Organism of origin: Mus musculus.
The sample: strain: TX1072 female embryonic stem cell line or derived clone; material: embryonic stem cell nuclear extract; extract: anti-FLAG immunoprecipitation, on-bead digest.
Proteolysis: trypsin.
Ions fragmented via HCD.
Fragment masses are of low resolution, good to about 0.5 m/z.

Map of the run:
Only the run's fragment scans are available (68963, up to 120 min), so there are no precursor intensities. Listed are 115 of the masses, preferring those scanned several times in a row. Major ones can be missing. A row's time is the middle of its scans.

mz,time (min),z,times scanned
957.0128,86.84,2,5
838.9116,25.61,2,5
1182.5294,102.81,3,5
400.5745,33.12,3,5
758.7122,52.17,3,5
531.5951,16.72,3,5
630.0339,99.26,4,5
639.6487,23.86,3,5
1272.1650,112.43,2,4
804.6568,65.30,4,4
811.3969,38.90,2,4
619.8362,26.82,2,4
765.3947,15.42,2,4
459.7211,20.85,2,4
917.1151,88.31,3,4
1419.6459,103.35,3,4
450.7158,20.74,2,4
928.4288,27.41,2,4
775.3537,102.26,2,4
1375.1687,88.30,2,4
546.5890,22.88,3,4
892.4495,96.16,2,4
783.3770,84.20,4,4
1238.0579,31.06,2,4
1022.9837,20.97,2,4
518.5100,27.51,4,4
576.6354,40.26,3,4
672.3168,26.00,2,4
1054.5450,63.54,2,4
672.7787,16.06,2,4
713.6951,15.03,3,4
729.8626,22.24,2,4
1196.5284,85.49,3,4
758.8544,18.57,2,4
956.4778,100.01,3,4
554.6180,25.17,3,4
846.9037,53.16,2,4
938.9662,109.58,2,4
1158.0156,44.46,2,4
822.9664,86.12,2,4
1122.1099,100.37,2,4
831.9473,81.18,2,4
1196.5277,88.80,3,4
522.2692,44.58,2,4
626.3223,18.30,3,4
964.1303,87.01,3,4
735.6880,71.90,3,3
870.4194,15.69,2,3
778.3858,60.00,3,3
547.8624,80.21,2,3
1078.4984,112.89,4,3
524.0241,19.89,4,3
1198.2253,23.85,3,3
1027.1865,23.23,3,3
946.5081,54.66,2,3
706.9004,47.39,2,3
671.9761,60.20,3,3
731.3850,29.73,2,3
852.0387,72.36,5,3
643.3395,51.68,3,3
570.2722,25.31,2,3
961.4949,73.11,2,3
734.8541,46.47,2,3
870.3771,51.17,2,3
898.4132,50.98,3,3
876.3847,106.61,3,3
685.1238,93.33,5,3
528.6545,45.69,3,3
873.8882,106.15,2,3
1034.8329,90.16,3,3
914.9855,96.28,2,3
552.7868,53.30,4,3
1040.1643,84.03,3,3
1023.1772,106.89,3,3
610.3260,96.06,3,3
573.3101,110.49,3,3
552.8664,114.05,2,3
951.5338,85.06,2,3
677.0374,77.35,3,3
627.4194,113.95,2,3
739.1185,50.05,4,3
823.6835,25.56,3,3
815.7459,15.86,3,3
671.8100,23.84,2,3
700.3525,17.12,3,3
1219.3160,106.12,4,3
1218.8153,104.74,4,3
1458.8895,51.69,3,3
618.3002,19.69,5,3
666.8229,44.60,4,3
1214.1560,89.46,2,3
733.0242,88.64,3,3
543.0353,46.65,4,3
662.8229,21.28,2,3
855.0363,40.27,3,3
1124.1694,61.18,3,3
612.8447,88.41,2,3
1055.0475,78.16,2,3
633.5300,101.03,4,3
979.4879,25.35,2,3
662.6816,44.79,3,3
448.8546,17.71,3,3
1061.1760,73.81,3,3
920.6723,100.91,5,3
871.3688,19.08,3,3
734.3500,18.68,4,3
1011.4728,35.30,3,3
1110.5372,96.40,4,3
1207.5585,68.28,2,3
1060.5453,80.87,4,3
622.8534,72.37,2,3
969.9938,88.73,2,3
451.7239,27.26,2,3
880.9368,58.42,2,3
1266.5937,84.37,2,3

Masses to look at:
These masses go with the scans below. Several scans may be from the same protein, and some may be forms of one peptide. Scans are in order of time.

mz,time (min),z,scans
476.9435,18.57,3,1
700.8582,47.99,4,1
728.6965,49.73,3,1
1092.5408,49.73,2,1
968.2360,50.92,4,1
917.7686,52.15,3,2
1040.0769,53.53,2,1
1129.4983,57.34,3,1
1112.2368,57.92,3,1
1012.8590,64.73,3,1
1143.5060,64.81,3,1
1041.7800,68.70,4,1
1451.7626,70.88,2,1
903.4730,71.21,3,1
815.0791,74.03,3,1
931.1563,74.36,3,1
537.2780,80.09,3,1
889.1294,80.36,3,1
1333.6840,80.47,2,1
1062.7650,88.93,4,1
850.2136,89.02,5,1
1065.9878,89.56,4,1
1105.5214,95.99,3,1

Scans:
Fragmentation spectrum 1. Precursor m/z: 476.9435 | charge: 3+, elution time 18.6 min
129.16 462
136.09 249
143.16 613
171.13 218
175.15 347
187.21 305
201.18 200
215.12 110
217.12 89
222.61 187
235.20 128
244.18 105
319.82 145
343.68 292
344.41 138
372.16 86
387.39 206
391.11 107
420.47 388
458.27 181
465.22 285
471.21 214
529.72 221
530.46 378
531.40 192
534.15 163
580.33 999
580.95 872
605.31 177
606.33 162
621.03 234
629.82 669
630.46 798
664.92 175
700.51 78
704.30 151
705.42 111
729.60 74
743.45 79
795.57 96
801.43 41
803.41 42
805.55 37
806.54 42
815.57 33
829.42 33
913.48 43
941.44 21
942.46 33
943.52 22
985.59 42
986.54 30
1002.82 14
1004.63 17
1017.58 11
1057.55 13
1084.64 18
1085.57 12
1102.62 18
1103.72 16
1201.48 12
Peak labels: y1 +R at 175.15 | y3(2+) +LR at 222.61 | y5(2+) +LE at 343.68 | y6 +D at 801.43 | y7(2+) +K at 465.22 | y8(2+) +E at 529.72 | y9(2+) +T at 580.33 | y9(3+) at 387.39 | y10(2+) +V at 629.82 | y10(3+) at 420.47 | y11(3+) +L at 458.27 | b2 +GL at 171.13 | b7 at 743.45 | b7(2+) at 372.16 | b9 +LE at 985.59 | y10-18(2+) at 621.03 | a2 at 143.16 | p-18(3+) at 471.21 | b9 iso1 at 986.54
Best candidate: GLVTEKDLELRR [0.99]
From: HAUS augmin-like complex subunit 8 (Haus8, Q99L00)

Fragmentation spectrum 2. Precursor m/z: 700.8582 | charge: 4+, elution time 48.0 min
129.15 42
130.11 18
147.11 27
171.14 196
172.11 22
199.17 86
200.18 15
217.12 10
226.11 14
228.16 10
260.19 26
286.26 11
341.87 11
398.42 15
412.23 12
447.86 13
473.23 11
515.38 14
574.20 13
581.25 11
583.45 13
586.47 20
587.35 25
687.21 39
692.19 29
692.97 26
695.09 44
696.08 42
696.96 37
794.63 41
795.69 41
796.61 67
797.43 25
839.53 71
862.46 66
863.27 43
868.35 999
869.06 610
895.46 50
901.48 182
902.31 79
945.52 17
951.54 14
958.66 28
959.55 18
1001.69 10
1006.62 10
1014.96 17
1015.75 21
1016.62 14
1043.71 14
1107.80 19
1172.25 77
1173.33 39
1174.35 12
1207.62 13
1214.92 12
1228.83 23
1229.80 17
Peak labels: y1 +K at 147.11 | y2 +L at 260.19 | y14(2+) at 794.63 | y23(3+) at 868.35 | y24(3+) +V at 901.48 | b2 +VV at 199.17 | y1-18 at 129.15 | a2 at 171.14
Best candidate: VVSENSRQELASQAERAEELGQELK [0.99]
From: Nuclear mitotic apparatus protein 1 (Numa1, E9Q7G0)

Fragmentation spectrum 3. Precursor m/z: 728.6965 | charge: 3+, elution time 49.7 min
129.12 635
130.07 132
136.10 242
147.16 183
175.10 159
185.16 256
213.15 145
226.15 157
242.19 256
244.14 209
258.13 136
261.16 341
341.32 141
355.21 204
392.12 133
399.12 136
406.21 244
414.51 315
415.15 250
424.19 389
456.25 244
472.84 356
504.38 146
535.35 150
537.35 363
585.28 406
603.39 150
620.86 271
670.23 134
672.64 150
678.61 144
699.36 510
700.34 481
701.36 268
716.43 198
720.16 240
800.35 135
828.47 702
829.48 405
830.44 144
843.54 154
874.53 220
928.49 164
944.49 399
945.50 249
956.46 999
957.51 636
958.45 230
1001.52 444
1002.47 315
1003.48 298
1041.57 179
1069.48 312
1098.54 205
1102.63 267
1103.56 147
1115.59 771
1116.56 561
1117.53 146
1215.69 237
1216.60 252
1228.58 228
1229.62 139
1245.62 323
Peak labels: y1 +K at 147.16 | y2 +N at 261.16 | y3 +Y at 424.19 | y4 +L at 537.35 | y5 +Y at 700.34 | y7 +PF at 944.49 | y7(2+) at 472.84 | y8 +G at 1001.52 | y9 +N at 1115.59 | y10 +I at 1228.58 | b4 at 456.25 | b5 +E at 585.28 | b6 +N at 699.36 | b7 +E at 828.47 | b8 +Q at 956.46 | b9 +I at 1069.48 | b9(2+) at 535.35 | b11(2+) +NG at 620.86 | y1-18 at 129.12 | y2-17 at 244.14 | y3-18 at 406.21 | y9-17 at 1098.54 | a8 at 928.49 | y13(2+) or a7 at 800.35 | Imm-Y at 136.10 | y5 iso1 at 701.36 | b7 iso1 at 829.48 | y7 iso1 at 945.50 | b8 iso1 at 957.51 | y8 iso1 at 1002.47 | y9 iso1 at 1116.56 | y10 iso1 at 1229.62
Best candidate: GREIENEQINGPFYLYNK [0.99]
From: BCLAF1 and THRAP3 family member 3 (Bclaf3, A2AG58)

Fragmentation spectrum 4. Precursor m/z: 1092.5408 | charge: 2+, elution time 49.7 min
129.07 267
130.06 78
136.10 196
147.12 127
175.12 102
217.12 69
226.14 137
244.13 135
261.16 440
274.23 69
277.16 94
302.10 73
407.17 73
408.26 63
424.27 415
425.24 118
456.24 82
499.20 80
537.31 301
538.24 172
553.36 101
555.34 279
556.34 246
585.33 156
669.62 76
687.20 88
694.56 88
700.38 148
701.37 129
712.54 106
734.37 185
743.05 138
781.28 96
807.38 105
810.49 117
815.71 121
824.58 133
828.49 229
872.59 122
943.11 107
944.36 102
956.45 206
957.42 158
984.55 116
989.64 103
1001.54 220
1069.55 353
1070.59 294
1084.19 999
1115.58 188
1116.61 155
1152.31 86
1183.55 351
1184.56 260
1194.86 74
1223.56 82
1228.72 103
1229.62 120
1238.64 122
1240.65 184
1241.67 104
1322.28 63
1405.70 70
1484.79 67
Same neutral mass as scan 3, at another charge and at about the same time. Shared peaks include scan 3's y1, y2, y3, y4, y5, y8, y9 and y10.
Peak labels: y1 +K at 147.12 | y2 +N at 261.16 | y3 +Y at 424.27 | y4 +L at 537.31 | y5 +Y at 700.38 | y8 +GPF at 1001.54 | y9 +N at 1115.58 | y10 +I at 1228.72 | b4 at 456.24 | b5 +E at 585.33 | b7 +NE at 828.49 | b8 +Q at 956.45 | b9 +I at 1069.55 | b10 +N at 1183.55 | b11 +G at 1240.65 | b12(2+) +P at 669.62 | b13 +F at 1484.79 | b13(2+) at 743.05 | b14(2+) +Y at 824.58 | y1-18 at 129.07 | y2-17 at 244.13 | y3-17 at 407.17 | y8-17 at 984.55 | b7-18 at 810.49 | b11-17 at 1223.56 | Imm-Y at 136.10 | y3 iso1 at 425.24 | b8 iso1 at 957.42 | b9 iso1 at 1070.59 | y9 iso1 at 1116.61 | b10 iso1 at 1184.56 | b11 iso1 at 1241.67
Best candidate: GREIENEQINGPFYLYNK [0.99]
From: BCLAF1 and THRAP3 family member 3 (Bclaf3, A2AG58)

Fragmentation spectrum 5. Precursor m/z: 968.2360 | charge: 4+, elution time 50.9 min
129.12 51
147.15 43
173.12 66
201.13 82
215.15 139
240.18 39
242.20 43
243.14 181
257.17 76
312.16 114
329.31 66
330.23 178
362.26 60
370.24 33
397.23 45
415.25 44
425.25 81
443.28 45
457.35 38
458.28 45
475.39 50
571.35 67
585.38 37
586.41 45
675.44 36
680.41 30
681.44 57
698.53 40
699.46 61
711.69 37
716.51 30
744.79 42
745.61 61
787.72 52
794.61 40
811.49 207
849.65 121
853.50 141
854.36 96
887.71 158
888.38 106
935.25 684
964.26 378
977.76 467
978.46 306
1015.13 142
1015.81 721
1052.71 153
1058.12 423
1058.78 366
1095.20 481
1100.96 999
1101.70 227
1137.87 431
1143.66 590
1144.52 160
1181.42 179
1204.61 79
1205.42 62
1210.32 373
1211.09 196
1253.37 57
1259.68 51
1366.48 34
Peak labels: y1 +K at 147.15 | y3 +SQ at 362.26 | y4 +L at 475.39 | y6 +AE at 675.44 | y11 at 1259.68 | y14(2+) +VTQ at 794.61 | y16(2+) +TS at 888.38 | y21(3+) at 787.72 | y22(3+) +A at 811.49 | y23(3+) +D at 849.65 | y24(3+) +N at 887.71 | y25(2+) +A at 1366.48 | y26(3+) +A at 935.25 | y27(3+) +Q at 977.76 | y29(3+) +QL at 1058.12 | y30(3+) +Q at 1100.96 | y31(3+) +Q at 1143.66 | y32(3+) +L at 1181.42 | y33(3+) +S at 1210.32 | b2 +LE at 243.14 | b3 +S at 330.23 | b4 +L at 443.28 | b5 +Q at 571.35 | b6 +Q at 699.46 | y1-18 at 129.12 | y2-18 at 257.17 | y4-18 at 457.35 | y4-17 at 458.28 | y5-18 at 586.41 | b3-18 at 312.16 | b4-18 at 425.25 | b6-18 at 681.44 | a2 at 215.15 | a4 at 415.25
Best candidate: LESLQQQLQAANDARDNAQTSVTQAQQEKAELSQK [0.99]
From: Nuclear mitotic apparatus protein 1 (Numa1, E9Q7G0)

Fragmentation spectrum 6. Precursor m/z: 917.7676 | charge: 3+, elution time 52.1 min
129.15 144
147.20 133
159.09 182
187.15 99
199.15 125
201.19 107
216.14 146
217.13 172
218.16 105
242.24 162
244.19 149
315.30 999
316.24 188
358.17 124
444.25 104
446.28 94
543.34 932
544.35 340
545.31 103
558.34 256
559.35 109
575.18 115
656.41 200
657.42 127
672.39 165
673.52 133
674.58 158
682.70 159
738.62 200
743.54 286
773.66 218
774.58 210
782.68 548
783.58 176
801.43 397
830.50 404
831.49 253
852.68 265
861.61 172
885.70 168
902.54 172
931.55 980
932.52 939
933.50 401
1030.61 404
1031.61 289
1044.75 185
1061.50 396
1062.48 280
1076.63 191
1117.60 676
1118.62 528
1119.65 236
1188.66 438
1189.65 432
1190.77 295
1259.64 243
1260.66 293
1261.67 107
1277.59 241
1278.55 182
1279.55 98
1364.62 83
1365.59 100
Peak labels: y1 +K at 147.20 | y2 +A at 218.16 | y3 +P at 315.30 | y4 +M at 446.28 | y5 +P at 543.34 | y6 +L at 656.41 | y7 +S at 743.54 | y8 +S at 830.50 | y9 +T at 931.55 | y10 +V at 1030.61 | y11 +S at 1117.60 | y12 +A at 1188.66 | b2 +SR at 244.19 | b3 +N at 358.17 | b5 +SI at 558.34 | b6 +N at 672.39 | b7 +E at 801.43 | b9 +ME at 1061.50 | b11 +SE at 1277.59 | b12 +S at 1364.62 | b14(2+) +QA at 782.68 | b16(2+) +AS at 861.61 | y1-18 at 129.15 | y2-17 at 201.19 | b11-17 at 1260.66 | a2 at 216.14 | y13 or b11-18 at 1259.64 | y5 iso1 at 544.35 | b5 iso1 at 559.35 | y8 iso1 at 831.49 | y10 iso1 at 1031.61 | b9 iso1 at 1062.48 | y11 iso1 at 1118.62 | b11-17 iso1 at 1261.67 | b11 iso1 at 1278.55
Best candidate: SRNSINEMESESQAASVTSSLPMPAK [0.99]
From: NHS-like protein 1 (Nhsl1, Q8CAF4)

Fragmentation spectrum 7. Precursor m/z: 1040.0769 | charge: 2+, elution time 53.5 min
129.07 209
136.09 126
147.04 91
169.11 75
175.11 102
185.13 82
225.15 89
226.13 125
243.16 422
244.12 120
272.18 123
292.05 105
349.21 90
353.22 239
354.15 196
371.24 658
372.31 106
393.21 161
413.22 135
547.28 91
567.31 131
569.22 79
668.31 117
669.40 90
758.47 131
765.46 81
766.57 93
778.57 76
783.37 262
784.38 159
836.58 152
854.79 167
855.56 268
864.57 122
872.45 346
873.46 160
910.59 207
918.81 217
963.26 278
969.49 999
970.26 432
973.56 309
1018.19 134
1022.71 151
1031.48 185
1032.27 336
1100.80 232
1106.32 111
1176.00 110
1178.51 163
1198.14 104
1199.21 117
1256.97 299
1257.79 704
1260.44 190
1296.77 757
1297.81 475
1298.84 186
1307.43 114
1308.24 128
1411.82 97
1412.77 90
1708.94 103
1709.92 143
Peak labels: y1 +R at 175.11 | y5 at 547.28 | y8 +PVE at 872.45 | y9 +T at 973.56 | y12 +PLL at 1296.77 | y13 +D at 1411.82 | y16 +PVT at 1708.94 | b2 +NK at 243.16 | b3 +Q at 371.24 | b5 +PV at 567.31 | b6 +T at 668.31 | b7 +D at 783.37 | b2-18 at 225.15 | b2-17 at 226.13 | b3-18 at 353.22 | b7-18 at 765.46 | b3 iso1 at 372.31 | b7 iso1 at 784.38 | y8 iso1 at 873.46 | y12 iso1 at 1297.81 | y13 iso1 at 1412.77
Best candidate: NKQPVTDPLLTPVETASIR [0.99]
From: U3 small nucleolar RNA-associated protein 14 homolog B (Utp14b, Q6EJB6)

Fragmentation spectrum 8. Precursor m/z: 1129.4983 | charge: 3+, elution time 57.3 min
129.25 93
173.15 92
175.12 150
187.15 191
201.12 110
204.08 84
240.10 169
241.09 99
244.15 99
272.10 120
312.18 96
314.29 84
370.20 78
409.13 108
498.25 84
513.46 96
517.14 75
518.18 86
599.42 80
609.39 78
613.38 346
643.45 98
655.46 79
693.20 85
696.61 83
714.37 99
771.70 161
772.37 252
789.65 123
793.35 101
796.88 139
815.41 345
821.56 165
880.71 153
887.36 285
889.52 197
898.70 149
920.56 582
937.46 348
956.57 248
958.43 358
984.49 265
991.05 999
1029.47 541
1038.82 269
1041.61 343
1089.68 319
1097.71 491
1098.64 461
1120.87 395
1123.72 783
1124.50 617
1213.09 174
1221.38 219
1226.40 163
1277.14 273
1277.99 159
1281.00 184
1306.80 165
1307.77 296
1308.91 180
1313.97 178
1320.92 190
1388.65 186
Peak labels: y1 +R at 175.12 | y2 +P at 272.10 | y6 at 613.38 | y8 +SD at 815.41 | y10 +TL at 1029.47 | y18(2+) at 958.43 | b2 +SL at 201.12 | b7 at 772.37 | b8 +D at 887.36 | b16(2+) at 920.56 | b18(2+) +AG at 984.49 | b19(2+) +N at 1041.61 | b20(2+) +L at 1097.71 | y17-18(2+) at 898.70 | y17-18(3+) at 599.42 | y22-18(2+) at 1213.09 | a2 at 173.15 | p-18(3+) at 1123.72
Best candidate: SLCSEDHDGYYTTTHEAGNLYTLSDGLGNPR [0.90]
From: NHS-like protein 1 (Nhsl1, Q8CAF4)

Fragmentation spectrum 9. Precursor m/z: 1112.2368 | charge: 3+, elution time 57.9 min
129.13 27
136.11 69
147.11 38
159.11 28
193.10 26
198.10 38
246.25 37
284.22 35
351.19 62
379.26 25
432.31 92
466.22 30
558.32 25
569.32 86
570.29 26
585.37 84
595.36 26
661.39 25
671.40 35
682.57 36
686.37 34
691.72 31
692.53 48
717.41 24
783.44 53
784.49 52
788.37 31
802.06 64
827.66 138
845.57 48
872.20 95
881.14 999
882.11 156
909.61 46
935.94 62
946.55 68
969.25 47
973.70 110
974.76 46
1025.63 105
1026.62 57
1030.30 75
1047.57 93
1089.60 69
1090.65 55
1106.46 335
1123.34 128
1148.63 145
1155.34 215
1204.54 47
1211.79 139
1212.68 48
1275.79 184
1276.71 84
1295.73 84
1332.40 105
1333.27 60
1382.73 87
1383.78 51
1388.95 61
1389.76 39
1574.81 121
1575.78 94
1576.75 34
Peak labels: y6 at 717.41 | y7 +A at 788.37 | y10 +AET at 1089.60 | y11 +D at 1204.54 | y15(2+) at 827.66 | y21(2+) at 1155.34 | y22(2+) +L at 1211.79 | y24(2+) +LK at 1332.40 | b5 at 558.32 | b6 +L at 671.40 | b9 +LKL at 1025.63 | b14(2+) at 783.44 | b16(2+) +DH at 909.61 | b17(2+) +Q at 973.70 | b18(2+) +I at 1030.30 | b20(2+) +AD at 1123.34 | b3-18 at 284.22 | y12 or y23(2+) at 1275.79 | b9 iso1 at 1026.62 | y10 iso1 at 1090.65
Best candidate: STLQQLLKLPQEEGDHQIADAETAEEVKGR with an M+1 precursor [0.99]
From: Condensin complex subunit 1 (Ncapd2, Q8K2Z4)

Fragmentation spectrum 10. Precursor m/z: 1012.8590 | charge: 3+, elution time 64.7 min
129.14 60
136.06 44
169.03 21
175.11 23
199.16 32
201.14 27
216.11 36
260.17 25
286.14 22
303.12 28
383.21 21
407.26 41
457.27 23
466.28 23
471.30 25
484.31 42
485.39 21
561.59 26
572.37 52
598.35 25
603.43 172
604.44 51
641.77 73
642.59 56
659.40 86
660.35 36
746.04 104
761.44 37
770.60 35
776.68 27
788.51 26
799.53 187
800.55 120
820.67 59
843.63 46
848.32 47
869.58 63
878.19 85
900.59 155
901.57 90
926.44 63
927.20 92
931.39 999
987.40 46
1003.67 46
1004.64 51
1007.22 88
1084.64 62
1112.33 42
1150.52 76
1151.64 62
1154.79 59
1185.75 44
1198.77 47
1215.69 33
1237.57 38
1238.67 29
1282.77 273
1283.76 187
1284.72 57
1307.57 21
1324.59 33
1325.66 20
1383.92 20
Peak labels: y2 +LK at 260.17 | y3 +F at 407.26 | y5 +PV at 603.43 | y7 +PV at 799.53 | y8 +T at 900.59 | y10 +AL at 1084.64 | y11 +T at 1185.75 | y12 +P at 1282.77 | y13 +T at 1383.92 | b2 +SQ at 216.11 | b4 +RV at 471.30 | b5 +T at 572.37 | b6 +S at 659.40 | b10 at 987.40 | b11 +Y at 1150.52 | b12 +S at 1237.57 | b13 +S at 1324.59 | b15(2+) +QS at 770.60 | b17(2+) +NT at 878.19 | b18(2+) +P at 926.44 | y1-18 at 129.14 | b2-17 at 199.16 | b13-17 at 1307.57 | p-18(3+) at 1007.22 | Imm-Y at 136.06 | y5 iso1 at 604.44 | b6 iso1 at 660.35 | y7 iso1 at 800.55 | y8 iso1 at 901.57 | b11 iso1 at 1151.64 | b12 iso1 at 1238.67 | b13 iso1 at 1325.66
Best candidate: SQRVTSPSSGYSSQSNTPTALTPVPVFLK [0.99]
From: NHS-like protein 1 (Nhsl1, Q8CAF4)

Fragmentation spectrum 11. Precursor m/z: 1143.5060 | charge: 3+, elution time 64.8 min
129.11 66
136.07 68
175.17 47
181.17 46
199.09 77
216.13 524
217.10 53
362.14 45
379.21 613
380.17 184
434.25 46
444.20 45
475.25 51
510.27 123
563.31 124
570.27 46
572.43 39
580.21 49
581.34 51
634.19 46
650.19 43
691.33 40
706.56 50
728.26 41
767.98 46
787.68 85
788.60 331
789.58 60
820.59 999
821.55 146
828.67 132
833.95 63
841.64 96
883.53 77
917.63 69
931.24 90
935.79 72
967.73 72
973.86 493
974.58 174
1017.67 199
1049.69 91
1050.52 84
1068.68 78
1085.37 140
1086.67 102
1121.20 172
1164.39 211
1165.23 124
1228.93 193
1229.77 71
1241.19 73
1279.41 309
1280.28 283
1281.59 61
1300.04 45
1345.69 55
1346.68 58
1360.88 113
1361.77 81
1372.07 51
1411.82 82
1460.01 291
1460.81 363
Peak labels: y1 +R at 175.17 | y3(2+) +Q[Deamidated]G at 181.17 | y18(2+) at 1085.37 | y19(2+) +A at 1121.20 | y20(2+) +S at 1164.39 | y21(2+) +E at 1228.93 | y22(2+) +T at 1279.41 | y24(2+) +TY at 1411.82 | y25(2+) +P at 1460.01 | y25(3+) at 973.86 | b2 +SQ at 216.13 | b3 +Y at 379.21 | b4 +M at 510.27 | b2-17 at 199.09 | b3-17 at 362.14 | b6-17 at 691.33 | y26(3+) or b26-18(3+) at 1017.67 | Imm-Y at 136.07 | b3 iso1 at 380.17
Best candidate: SQYMPTYTESAATYMEHERDCYIPTVQ[Deamidated]GR [0.70]; else SQYMPTYTESAATYMEHERDCYIPTVQGR with an M+1 precursor [0.10]
The extra dalton could be deamidation or an isotope peak.
From: BCLAF1 and THRAP3 family member 3 (Bclaf3, A2AG58), if the peptide is right

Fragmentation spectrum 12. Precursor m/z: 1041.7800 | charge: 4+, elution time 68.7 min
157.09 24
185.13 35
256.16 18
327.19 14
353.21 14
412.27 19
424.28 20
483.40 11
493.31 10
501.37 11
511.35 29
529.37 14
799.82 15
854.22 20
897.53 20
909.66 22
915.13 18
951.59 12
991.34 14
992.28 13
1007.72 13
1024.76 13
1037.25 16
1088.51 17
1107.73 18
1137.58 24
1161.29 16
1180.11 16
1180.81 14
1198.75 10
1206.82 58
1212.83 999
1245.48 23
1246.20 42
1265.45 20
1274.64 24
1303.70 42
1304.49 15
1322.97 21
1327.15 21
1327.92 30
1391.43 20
Peak labels: y23(2+) at 1265.45 | y24(2+) +D at 1322.97 | y31(3+) at 1137.58 | y35(3+) at 1245.48 | y36(3+) +S at 1274.64 | y37(3+) +S at 1303.70 | y38(3+) +A at 1327.15 | b2 +AL at 185.13 | b6-18 at 511.35
Best candidate: ALASSVPGATTLLSLHDSEVSLNAPANRENGSQAILYHCR with an M+1 precursor [0.65]; else ALASSVPGATTLLSLHDSEVSLNAPANREN[Deamidated]GSQAILYHCR [0.10]
The extra dalton could be deamidation or an isotope peak.
From: NHS-like protein 1 (Nhsl1, Q8CAF4), if the peptide is right

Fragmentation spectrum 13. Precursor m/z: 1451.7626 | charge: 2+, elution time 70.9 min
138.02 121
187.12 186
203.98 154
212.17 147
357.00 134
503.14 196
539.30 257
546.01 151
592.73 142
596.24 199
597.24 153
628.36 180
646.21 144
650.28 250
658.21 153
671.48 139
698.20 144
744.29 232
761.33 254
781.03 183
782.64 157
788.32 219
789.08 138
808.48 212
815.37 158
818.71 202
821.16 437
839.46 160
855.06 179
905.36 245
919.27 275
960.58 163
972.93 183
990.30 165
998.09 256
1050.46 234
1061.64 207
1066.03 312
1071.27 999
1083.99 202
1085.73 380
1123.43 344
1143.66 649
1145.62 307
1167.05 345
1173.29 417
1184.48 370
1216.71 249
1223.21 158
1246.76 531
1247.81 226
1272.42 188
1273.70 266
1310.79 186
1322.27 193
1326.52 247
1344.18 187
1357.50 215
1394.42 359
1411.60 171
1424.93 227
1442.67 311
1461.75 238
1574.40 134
Peak labels: y6 at 650.28 | y8 +GT at 808.48 | y10 +KN at 1050.46 | y12 +PV at 1246.76 | y14 +SQ at 1461.75 | y19(2+) at 972.93 | y21(2+) +PV at 1071.27 | y23(2+) +GF at 1173.29 | y24(2+) +S at 1216.71 | b3 +DLQ at 357.00 | b7 at 761.33 | b11 at 1085.73 | y9-17 at 905.36 | b5-18 at 539.30 | b6-18 at 596.24 | b7-17 at 744.29 | y12 iso1 at 1247.81
Best candidate: DLQLSGFPVAGNLQSQPVKNGTGPSVYK with an M+1 precursor [0.90]
From: Vasculin (Gpbp1, Q6NXH3)

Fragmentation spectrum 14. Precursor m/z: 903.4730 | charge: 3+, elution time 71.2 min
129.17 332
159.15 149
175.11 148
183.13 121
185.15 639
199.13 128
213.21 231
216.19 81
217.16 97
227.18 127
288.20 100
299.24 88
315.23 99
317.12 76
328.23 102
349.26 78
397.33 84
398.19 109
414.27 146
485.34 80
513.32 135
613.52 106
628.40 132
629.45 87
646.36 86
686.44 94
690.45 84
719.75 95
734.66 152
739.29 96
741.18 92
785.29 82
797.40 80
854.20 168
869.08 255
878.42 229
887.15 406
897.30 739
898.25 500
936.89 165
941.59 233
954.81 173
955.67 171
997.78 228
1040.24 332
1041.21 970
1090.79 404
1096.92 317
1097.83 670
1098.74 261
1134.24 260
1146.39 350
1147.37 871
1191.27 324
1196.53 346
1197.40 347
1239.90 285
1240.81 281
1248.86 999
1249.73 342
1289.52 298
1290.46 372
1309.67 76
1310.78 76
Peak labels: y3 +TTK at 349.26 | y3(2+) at 175.11 | y11 at 1309.67 | y17(2+) at 997.78 | y18(2+) +S at 1041.21 | y19(2+) +V at 1090.79 | y20(2+) +S at 1134.24 | y21(2+) +N at 1191.27 | y22(2+) +D at 1248.86 | b2 +VI at 213.21 | b3 +D at 328.23 | b6 +NSV at 628.40 | y1-18 at 129.17 | a2 at 185.15 | a4 at 414.27 | y11 iso1 at 1310.78
Best candidate: VIDNSVSLSELELANKQYNELTTK [0.90]
From: Centrosomal protein of 290 kDa (Cep290, Q6A078)

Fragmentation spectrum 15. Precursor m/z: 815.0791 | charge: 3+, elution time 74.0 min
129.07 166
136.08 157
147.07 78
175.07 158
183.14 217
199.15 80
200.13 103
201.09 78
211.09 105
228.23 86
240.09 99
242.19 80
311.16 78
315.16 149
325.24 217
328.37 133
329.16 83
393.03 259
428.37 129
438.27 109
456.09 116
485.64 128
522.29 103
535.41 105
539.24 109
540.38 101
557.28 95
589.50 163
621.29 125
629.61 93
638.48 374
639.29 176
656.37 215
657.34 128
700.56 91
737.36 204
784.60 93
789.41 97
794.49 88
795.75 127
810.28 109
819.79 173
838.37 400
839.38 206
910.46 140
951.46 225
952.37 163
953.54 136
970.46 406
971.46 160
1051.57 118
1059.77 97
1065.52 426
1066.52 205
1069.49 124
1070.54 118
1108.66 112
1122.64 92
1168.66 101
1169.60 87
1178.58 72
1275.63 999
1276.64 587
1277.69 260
Peak labels: y1 +R at 175.07 | y6 at 737.36 | y7 +T at 838.37 | y8 +I at 951.46 | y9 +N at 1065.52 | y10 +I at 1178.58 | y11 +P at 1275.63 | y11(2+) at 638.48 | b4 at 456.09 | b5 +T at 557.28 | b6 +V at 656.37 | b9 +QAD at 970.46 | b10 +V at 1069.49 | b11 +V at 1168.66 | b2-17 at 240.09 | b3-17 at 311.16 | b4-18 at 438.27 | b5-18 at 539.24 | b10-18 at 1051.57 | y7 iso1 at 839.38 | y8 iso1 at 952.37 | b9 iso1 at 971.46 | y9 iso1 at 1066.52 | b11 iso1 at 1169.60 | y11 iso1 at 1276.64
Best candidate: QQAQTVQADVVPINITGENFDR [0.99]
From: a variant or close relative of NHS-like protein 1 (Nhsl1, Q8CAF4)

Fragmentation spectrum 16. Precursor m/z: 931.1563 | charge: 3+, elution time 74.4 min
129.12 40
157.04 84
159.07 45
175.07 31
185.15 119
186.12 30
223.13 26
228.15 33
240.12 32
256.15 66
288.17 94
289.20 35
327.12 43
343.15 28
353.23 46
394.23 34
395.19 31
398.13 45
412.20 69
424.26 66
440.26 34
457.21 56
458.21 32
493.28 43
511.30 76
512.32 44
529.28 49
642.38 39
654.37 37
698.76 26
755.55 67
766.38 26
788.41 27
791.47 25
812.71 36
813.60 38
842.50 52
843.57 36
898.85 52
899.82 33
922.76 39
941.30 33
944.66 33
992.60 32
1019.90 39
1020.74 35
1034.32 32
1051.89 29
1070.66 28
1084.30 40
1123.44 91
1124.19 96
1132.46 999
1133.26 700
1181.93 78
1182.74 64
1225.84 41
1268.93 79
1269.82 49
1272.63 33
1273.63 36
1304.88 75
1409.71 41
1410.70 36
Peak labels: y1 +R at 175.07 | y4 +PAN at 457.21 | y6 +NA at 642.38 | y7 +L at 755.55 | y8 +S at 842.50 | y10 +EV at 1070.66 | y12 +DS at 1272.63 | y13 +H at 1409.71 | y23(2+) at 1181.93 | y25(2+) +SS at 1268.93 | b2 +AL at 185.15 | b3 +A at 256.15 | b6 +SSV at 529.28 | y4-17 at 440.26 | b5-18 at 412.20 | a3 at 228.15 | y1-18 or a2 at 157.04 | y22(2+) or b23(2+) at 1132.46 | y8 iso1 at 843.57 | y13 iso1 at 1410.70
Best candidate: ALASSVPGATTLLSLHDSEVSLNAPANR [0.99]
From: NHS-like protein 1 (Nhsl1, Q8CAF4)

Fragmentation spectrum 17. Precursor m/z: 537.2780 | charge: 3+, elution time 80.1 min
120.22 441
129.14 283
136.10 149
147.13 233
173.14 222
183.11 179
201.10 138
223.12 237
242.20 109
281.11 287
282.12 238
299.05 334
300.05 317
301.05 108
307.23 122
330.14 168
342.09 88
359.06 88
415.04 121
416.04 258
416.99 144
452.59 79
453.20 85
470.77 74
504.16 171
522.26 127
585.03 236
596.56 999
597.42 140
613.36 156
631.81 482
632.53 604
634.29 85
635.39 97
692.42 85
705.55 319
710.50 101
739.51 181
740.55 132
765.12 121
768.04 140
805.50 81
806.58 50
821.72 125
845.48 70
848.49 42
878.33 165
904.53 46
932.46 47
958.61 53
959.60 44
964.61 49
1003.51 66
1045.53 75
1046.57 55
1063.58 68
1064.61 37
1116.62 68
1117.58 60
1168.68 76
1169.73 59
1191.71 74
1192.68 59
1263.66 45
Peak labels: y1 +K at 147.13 | y5 at 692.42 | y6 +I at 805.50 | y7 +V at 904.53 | y7(2+) at 453.20 | y10 +GDD at 1191.71 | y10(2+) at 596.56 | y11(2+) +A at 631.81 | y12(2+) +F at 705.55 | y12(3+) at 470.77 | b2 +EA at 201.10 | y1-18 at 129.14 | y2-18 at 242.20 | y9-18 at 1116.62 | b2-18 at 183.11 | b3-18 at 330.14 | a2 at 173.14 | Imm-F at 120.22 | y6 iso1 at 806.58 | y9-18 iso1 at 1117.58 | y10 iso1 at 1192.68
Best candidate: EAFAGDDVIREFLK [0.99]
From: U3 small nucleolar RNA-associated protein 14 homolog B (Utp14b, Q6EJB6)

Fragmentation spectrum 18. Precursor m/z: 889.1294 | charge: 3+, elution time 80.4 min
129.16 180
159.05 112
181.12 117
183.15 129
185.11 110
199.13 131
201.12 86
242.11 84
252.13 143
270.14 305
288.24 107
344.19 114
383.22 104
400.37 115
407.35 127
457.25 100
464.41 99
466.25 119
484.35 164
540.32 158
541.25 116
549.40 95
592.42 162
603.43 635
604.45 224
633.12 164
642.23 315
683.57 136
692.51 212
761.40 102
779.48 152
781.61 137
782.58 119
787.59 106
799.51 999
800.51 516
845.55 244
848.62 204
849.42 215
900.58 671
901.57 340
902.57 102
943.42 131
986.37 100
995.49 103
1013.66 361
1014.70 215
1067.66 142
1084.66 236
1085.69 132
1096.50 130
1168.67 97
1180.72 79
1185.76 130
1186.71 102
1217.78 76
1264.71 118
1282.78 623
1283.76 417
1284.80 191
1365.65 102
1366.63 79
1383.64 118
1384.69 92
Relative to scan 10, the neutral mass is about 371.19 Da lighter. The peaks in common include scan 10's y3, y5, y7, y8, y10, y11 and y12. Shifted by that mass: that scan's b5 to 201.12 (b2 here), b6 to 288.24 (b3 here), b11 to 779.48 (b8 here).
Peak labels: y3 +FLK at 407.35 | y5 +PV at 603.43 | y7 +PV at 799.51 | y7(2+) at 400.37 | y8 +T at 900.58 | y9 +L at 1013.66 | y10 +A at 1084.66 | y11 +T at 1185.76 | y12 +P at 1282.78 | b2 +VT at 201.12 | b3 +S at 288.24 | b8 at 779.48 | b14 at 1383.64 | y1-18 at 129.16 | y2-18 at 242.11 | y10-17 at 1067.66 | y23-18(2+) at 1180.72 | b2-18 at 183.15 | b3-18 at 270.14 | b8-18 at 761.40 | b14-18 at 1365.65 | b13(2+) or y12(2+) at 642.23 | b14-18(2+) or y13-18(2+) at 683.57 | b14(2+) or y13(2+) at 692.51 | y11-17 or b12 at 1168.67 | y5 iso1 at 604.45 | y7 iso1 at 800.51 | y8 iso1 at 901.57 | y9 iso1 at 1014.70 | y10 iso1 at 1085.69 | y11 iso1 at 1186.71 | b14 iso1 at 1384.69
Best candidate: VTSPSSGYSSQSNTPTALTPVPVFLK [0.99]
From: NHS-like protein 1 (Nhsl1, Q8CAF4)

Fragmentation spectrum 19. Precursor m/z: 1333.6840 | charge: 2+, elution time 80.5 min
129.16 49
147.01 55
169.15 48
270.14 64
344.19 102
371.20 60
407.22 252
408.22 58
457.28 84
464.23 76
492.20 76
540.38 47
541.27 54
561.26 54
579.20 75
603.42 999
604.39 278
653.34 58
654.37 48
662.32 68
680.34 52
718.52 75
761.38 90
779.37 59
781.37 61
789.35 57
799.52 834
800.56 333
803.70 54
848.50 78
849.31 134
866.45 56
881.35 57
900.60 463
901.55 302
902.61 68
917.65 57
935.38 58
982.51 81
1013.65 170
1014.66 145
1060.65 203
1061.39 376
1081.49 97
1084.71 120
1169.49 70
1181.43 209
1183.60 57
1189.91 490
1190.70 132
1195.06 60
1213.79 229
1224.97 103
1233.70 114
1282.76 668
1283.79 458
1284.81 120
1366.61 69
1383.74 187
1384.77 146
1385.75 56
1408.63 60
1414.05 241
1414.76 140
Relative to scan 18, the neutral mass is about 0.99 Da heavier. Shared peaks include that scan's b8, y3, y5, y7, y8, y9, y10 and y12.
Peak labels: y1 +K at 147.01 | y3 +FL at 407.22 | y5 +PV at 603.42 | y7 +PV at 799.52 | y8 +T at 900.60 | y9 +L at 1013.65 | y10 +A at 1084.71 | y12 +PT at 1282.76 | y13 +T at 1383.74 | y23(2+) at 1189.91 | y24(2+) +S at 1233.70 | b8 at 779.37 | b9 +S at 866.45 | b11 +SQ at 1081.49 | y1-18 at 129.16 | b3-18 at 270.14 | b6-18 at 541.27 | b8-18 at 761.38 | b10-18 at 935.38 | b14-18 at 1366.61 | y3 iso1 at 408.22 | y5 iso1 at 604.39 | y7 iso1 at 800.56 | y8 iso1 at 901.55 | y12 iso1 at 1283.79 | y13 iso1 at 1384.77
Best candidate: VTSPSSGYSSQSN[Deamidated]TPTALTPVPVFLK [0.75]; else VTSPSSGYSSQ[Deamidated]SNTPTALTPVPVFLK [0.15]
The peaks do not settle the modification site.
From: NHS-like protein 1 (Nhsl1, Q8CAF4)

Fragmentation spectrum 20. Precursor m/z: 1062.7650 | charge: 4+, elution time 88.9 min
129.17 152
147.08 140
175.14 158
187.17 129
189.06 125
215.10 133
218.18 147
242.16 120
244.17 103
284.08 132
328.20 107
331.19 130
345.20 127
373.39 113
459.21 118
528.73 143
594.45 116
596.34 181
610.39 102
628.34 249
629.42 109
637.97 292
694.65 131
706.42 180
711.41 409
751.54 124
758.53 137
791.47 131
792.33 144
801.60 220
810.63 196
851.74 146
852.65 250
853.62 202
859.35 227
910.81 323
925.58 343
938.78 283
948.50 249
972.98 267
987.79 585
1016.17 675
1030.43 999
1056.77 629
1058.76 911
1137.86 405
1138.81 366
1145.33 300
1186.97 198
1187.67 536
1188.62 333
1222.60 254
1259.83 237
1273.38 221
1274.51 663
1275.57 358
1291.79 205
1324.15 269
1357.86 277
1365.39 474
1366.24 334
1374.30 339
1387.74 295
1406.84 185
Peak labels: y1 +K at 147.08 | y2 +A at 218.18 | y5 +HQI at 596.34 | y6 +D at 711.41 | y7 +V at 810.63 | y8 +D at 925.58 | y9 +M at 1056.77 | y10 +M at 1187.67 | y10(2+) at 594.45 | y11 +S at 1274.51 | y11(2+) at 637.97 | y12 +L at 1387.74 | y12(2+) at 694.65 | y14(2+) +TI at 801.60 | y21(2+) at 1137.86 | y24(2+) +GDV at 1273.38 | b2 +TS at 189.06 | b7 at 628.34 | b16(2+) at 852.65 | b18(2+) +GD at 938.78 | b22(2+) at 1145.33 | b26(2+) at 1324.15 | y1-18 at 129.17 | b7-18 at 610.39 | y3 or a4 at 331.19 | b7 iso1 at 629.42 | y10 iso1 at 1188.62 | y11 iso1 at 1275.57
Best candidate: TSLGPN[Deamidated]GLDKMMVDKDGDVTITNDGATILSMMDVDHQIAK [0.65]; else TSLGPNGLDKMMVDKDGDVTITNDGATILSMMDVDHQIAK with an M+1 precursor [0.25]
The extra dalton could be deamidation or an isotope peak.
From: T-complex protein 1 subunit epsilon (Cct5, P80316)

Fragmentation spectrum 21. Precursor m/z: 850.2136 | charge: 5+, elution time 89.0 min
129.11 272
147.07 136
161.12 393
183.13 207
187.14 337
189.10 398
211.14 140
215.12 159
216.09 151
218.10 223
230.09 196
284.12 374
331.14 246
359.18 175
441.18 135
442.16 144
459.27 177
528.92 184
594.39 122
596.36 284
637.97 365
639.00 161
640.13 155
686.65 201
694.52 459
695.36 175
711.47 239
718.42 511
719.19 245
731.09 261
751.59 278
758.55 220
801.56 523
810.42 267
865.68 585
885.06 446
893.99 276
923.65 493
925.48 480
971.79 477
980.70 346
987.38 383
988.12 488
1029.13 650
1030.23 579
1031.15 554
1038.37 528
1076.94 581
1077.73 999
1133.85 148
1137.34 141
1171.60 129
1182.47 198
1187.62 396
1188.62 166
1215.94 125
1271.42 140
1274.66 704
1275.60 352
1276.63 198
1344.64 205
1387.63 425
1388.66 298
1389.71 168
Peak labels: y1 +K at 147.07 | y2 +A at 218.10 | y3 +I at 331.14 | y4 +Q at 459.27 | y4(2+) at 230.09 | y5 +H at 596.36 | y6 +D at 711.47 | y7 +V at 810.42 | y8 +D at 925.48 | y9(2+) +M at 528.92 | y10 +M at 1187.62 | y10(2+) at 594.39 | y11 +S at 1274.66 | y11(2+) at 637.97 | y12 +L at 1387.63 | y12(2+) at 694.52 | y14(2+) +TI at 801.56 | y16(2+) +GA at 865.68 | b2 +TS at 189.10 | b4 +LG at 359.18 | b13 at 1344.64 | b19(2+) at 987.38 | b20(2+) +T at 1038.37 | y1-18 at 129.11 | b3-18 at 284.12 | b20-18(2+) at 1029.13 | a2 at 161.12 | y10 iso1 at 1188.62 | y11 iso1 at 1275.60 | y12 iso1 at 1388.66
Best candidate: TSLGPNGLDKMMVDKDGDVTITNDGATILSMMDVDHQIAK [0.99]
From: T-complex protein 1 subunit epsilon (Cct5, P80316)

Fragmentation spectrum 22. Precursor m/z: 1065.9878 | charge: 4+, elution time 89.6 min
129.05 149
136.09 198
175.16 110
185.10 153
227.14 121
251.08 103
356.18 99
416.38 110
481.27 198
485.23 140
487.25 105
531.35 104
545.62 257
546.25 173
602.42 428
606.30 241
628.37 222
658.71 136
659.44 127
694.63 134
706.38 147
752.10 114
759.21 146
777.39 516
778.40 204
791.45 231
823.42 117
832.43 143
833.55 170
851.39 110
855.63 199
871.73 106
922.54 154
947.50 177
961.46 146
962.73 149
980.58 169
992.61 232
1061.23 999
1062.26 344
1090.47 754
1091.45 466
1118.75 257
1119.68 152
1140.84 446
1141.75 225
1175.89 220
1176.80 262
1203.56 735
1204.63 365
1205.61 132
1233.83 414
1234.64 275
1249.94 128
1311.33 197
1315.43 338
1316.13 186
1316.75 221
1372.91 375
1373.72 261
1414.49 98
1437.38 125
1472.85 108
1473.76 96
Peak labels: y6 at 777.39 | y8 +GL at 947.50 | y19(2+) at 1118.75 | y21(2+) +DD at 1233.83 | y22(2+) +Y at 1315.43 | y23(2+) +D at 1372.91 | y24(2+) +E at 1437.38 | y25(2+) +A at 1472.85 | b2 +HL at 251.08 | b5 +EPE at 606.30 | b7 +PE at 832.43 | b8 +E at 961.46 | b8(2+) at 481.27 | b9 +E at 1090.47 | b10 +I at 1203.56 | b10(2+) at 602.42 | b11 +I at 1316.75 | b12(2+) +A at 694.63 | y1-18 at 129.05 | Imm-Y at 136.09 | y6 iso1 at 778.40 | b9 iso1 at 1091.45 | b10 iso1 at 1204.63
Best candidate: HLEPEPEEEIIAEDYDDDPVDYEATRIEGLPPSWYK with an M+1 precursor [0.25]
From: Polyglutamine-binding protein 1 (Pqbp1, Q91VJ5), if the peptide is right

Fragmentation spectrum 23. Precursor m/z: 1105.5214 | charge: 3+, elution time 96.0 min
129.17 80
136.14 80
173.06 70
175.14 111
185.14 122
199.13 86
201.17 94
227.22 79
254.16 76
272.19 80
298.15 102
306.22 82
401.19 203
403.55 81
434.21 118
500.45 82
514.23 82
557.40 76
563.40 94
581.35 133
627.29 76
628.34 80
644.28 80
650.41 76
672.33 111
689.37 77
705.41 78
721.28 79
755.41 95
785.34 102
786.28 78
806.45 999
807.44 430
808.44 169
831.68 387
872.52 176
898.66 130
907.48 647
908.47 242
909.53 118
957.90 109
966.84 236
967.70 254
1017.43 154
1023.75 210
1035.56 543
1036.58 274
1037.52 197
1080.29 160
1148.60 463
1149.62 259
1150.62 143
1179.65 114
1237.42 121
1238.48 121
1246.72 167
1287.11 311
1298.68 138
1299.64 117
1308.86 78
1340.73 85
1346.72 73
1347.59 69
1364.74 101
Peak labels: y1 +R at 175.14 | y2 +M at 306.22 | y3 +Q at 434.21 | y4 +F at 581.35 | y6 +PQ at 806.45 | y7 +T at 907.48 | y8 +Q at 1035.56 | y9 +L at 1148.60 | y14(2+) at 831.68 | y17(2+) +PSS at 966.84 | b2 +IA at 185.14 | b3 +S at 272.19 | y4-18 at 563.40 | b3-18 at 254.16 | b7-18 at 644.28 | b9-18 at 872.52 | b14-17 at 1364.74 | y6 iso1 at 807.44 | y7 iso1 at 908.47 | y8 iso1 at 1036.58 | y9 iso1 at 1149.62
Best candidate: IASSSSENNFLSGSPSSPMGDILQTPQFQMR with an M+1 precursor [0.90]
From: Nuclear mitotic apparatus protein 1 (Numa1, E9Q7G0)

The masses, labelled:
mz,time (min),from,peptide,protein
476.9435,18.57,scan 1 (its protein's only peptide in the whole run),GLVTEKDLELRR,Haus8 (rests on one peptide)
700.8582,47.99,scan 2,VVSENSRQELASQAERAEELGQELK,Numa1
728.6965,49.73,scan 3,GREIENEQINGPFYLYNK,Bclaf3
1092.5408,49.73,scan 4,GREIENEQINGPFYLYNK,Bclaf3
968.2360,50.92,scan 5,LESLQQQLQAANDARDNAQTSVTQAQQEKAELSQK,Numa1
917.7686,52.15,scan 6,SRNSINEMESESQAASVTSSLPMPAK,Nhsl1
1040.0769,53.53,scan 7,NKQPVTDPLLTPVETASIR,Utp14b
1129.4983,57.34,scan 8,SLCSEDHDGYYTTTHEAGNLYTLSDGLGNPR,Nhsl1
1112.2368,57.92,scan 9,STLQQLLKLPQEEGDHQIADAETAEEVKGR with an M+1 precursor,Ncapd2
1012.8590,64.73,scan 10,SQRVTSPSSGYSSQSNTPTALTPVPVFLK,Nhsl1
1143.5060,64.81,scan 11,SQYMPTYTESAATYMEHERDCYIPTVQ[Deamidated]GR (uncertain),"Bclaf3, if the peptide is right"
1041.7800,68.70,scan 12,ALASSVPGATTLLSLHDSEVSLNAPANRENGSQAILYHCR with an M+1 precursor (uncertain),"Nhsl1, if the peptide is right"
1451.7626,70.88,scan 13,DLQLSGFPVAGNLQSQPVKNGTGPSVYK with an M+1 precursor,Gpbp1
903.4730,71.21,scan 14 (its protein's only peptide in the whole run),VIDNSVSLSELELANKQYNELTTK,Cep290 (rests on one peptide)
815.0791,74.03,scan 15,QQAQTVQADVVPINITGENFDR,a variant or close relative of Nhsl1
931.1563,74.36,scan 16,ALASSVPGATTLLSLHDSEVSLNAPANR,Nhsl1
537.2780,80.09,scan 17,EAFAGDDVIREFLK,Utp14b
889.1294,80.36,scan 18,VTSPSSGYSSQSNTPTALTPVPVFLK,Nhsl1
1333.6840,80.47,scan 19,VTSPSSGYSSQSN[Deamidated]TPTALTPVPVFLK (site uncertain),Nhsl1
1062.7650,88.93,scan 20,TSLGPN[Deamidated]GLDKMMVDKDGDVTITNDGATILSMMDVDHQIAK (uncertain),Cct5
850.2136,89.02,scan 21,TSLGPNGLDKMMVDKDGDVTITNDGATILSMMDVDHQIAK,Cct5
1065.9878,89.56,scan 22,HLEPEPEEEIIAEDYDDDPVDYEATRIEGLPPSWYK with an M+1 precursor (only a guess),"Pqbp1, if the peptide is right"
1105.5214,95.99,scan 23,IASSSSENNFLSGSPSSPMGDILQTPQFQMR with an M+1 precursor,Numa1

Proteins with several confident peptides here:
- Scans 2, 5 and 23: 3 peptides of Nuclear mitotic apparatus protein 1 (Numa1, E9Q7G0). These scans cover residues 185-215, 611-645 and 1302-1326 of its 2094 residues.
- Scans 6, 8, 10, 15, 16, 18 and 19: 6 peptides of NHS-like protein 1 (Nhsl1, Q8CAF4) or of its close relatives. Scan 12 may belong here too.
- Scans 7 and 17: 2 peptides of U3 small nucleolar RNA-associated protein 14 homolog B (Utp14b, Q6EJB6). These scans cover residues 194-212 and 581-594 of its 756 residues.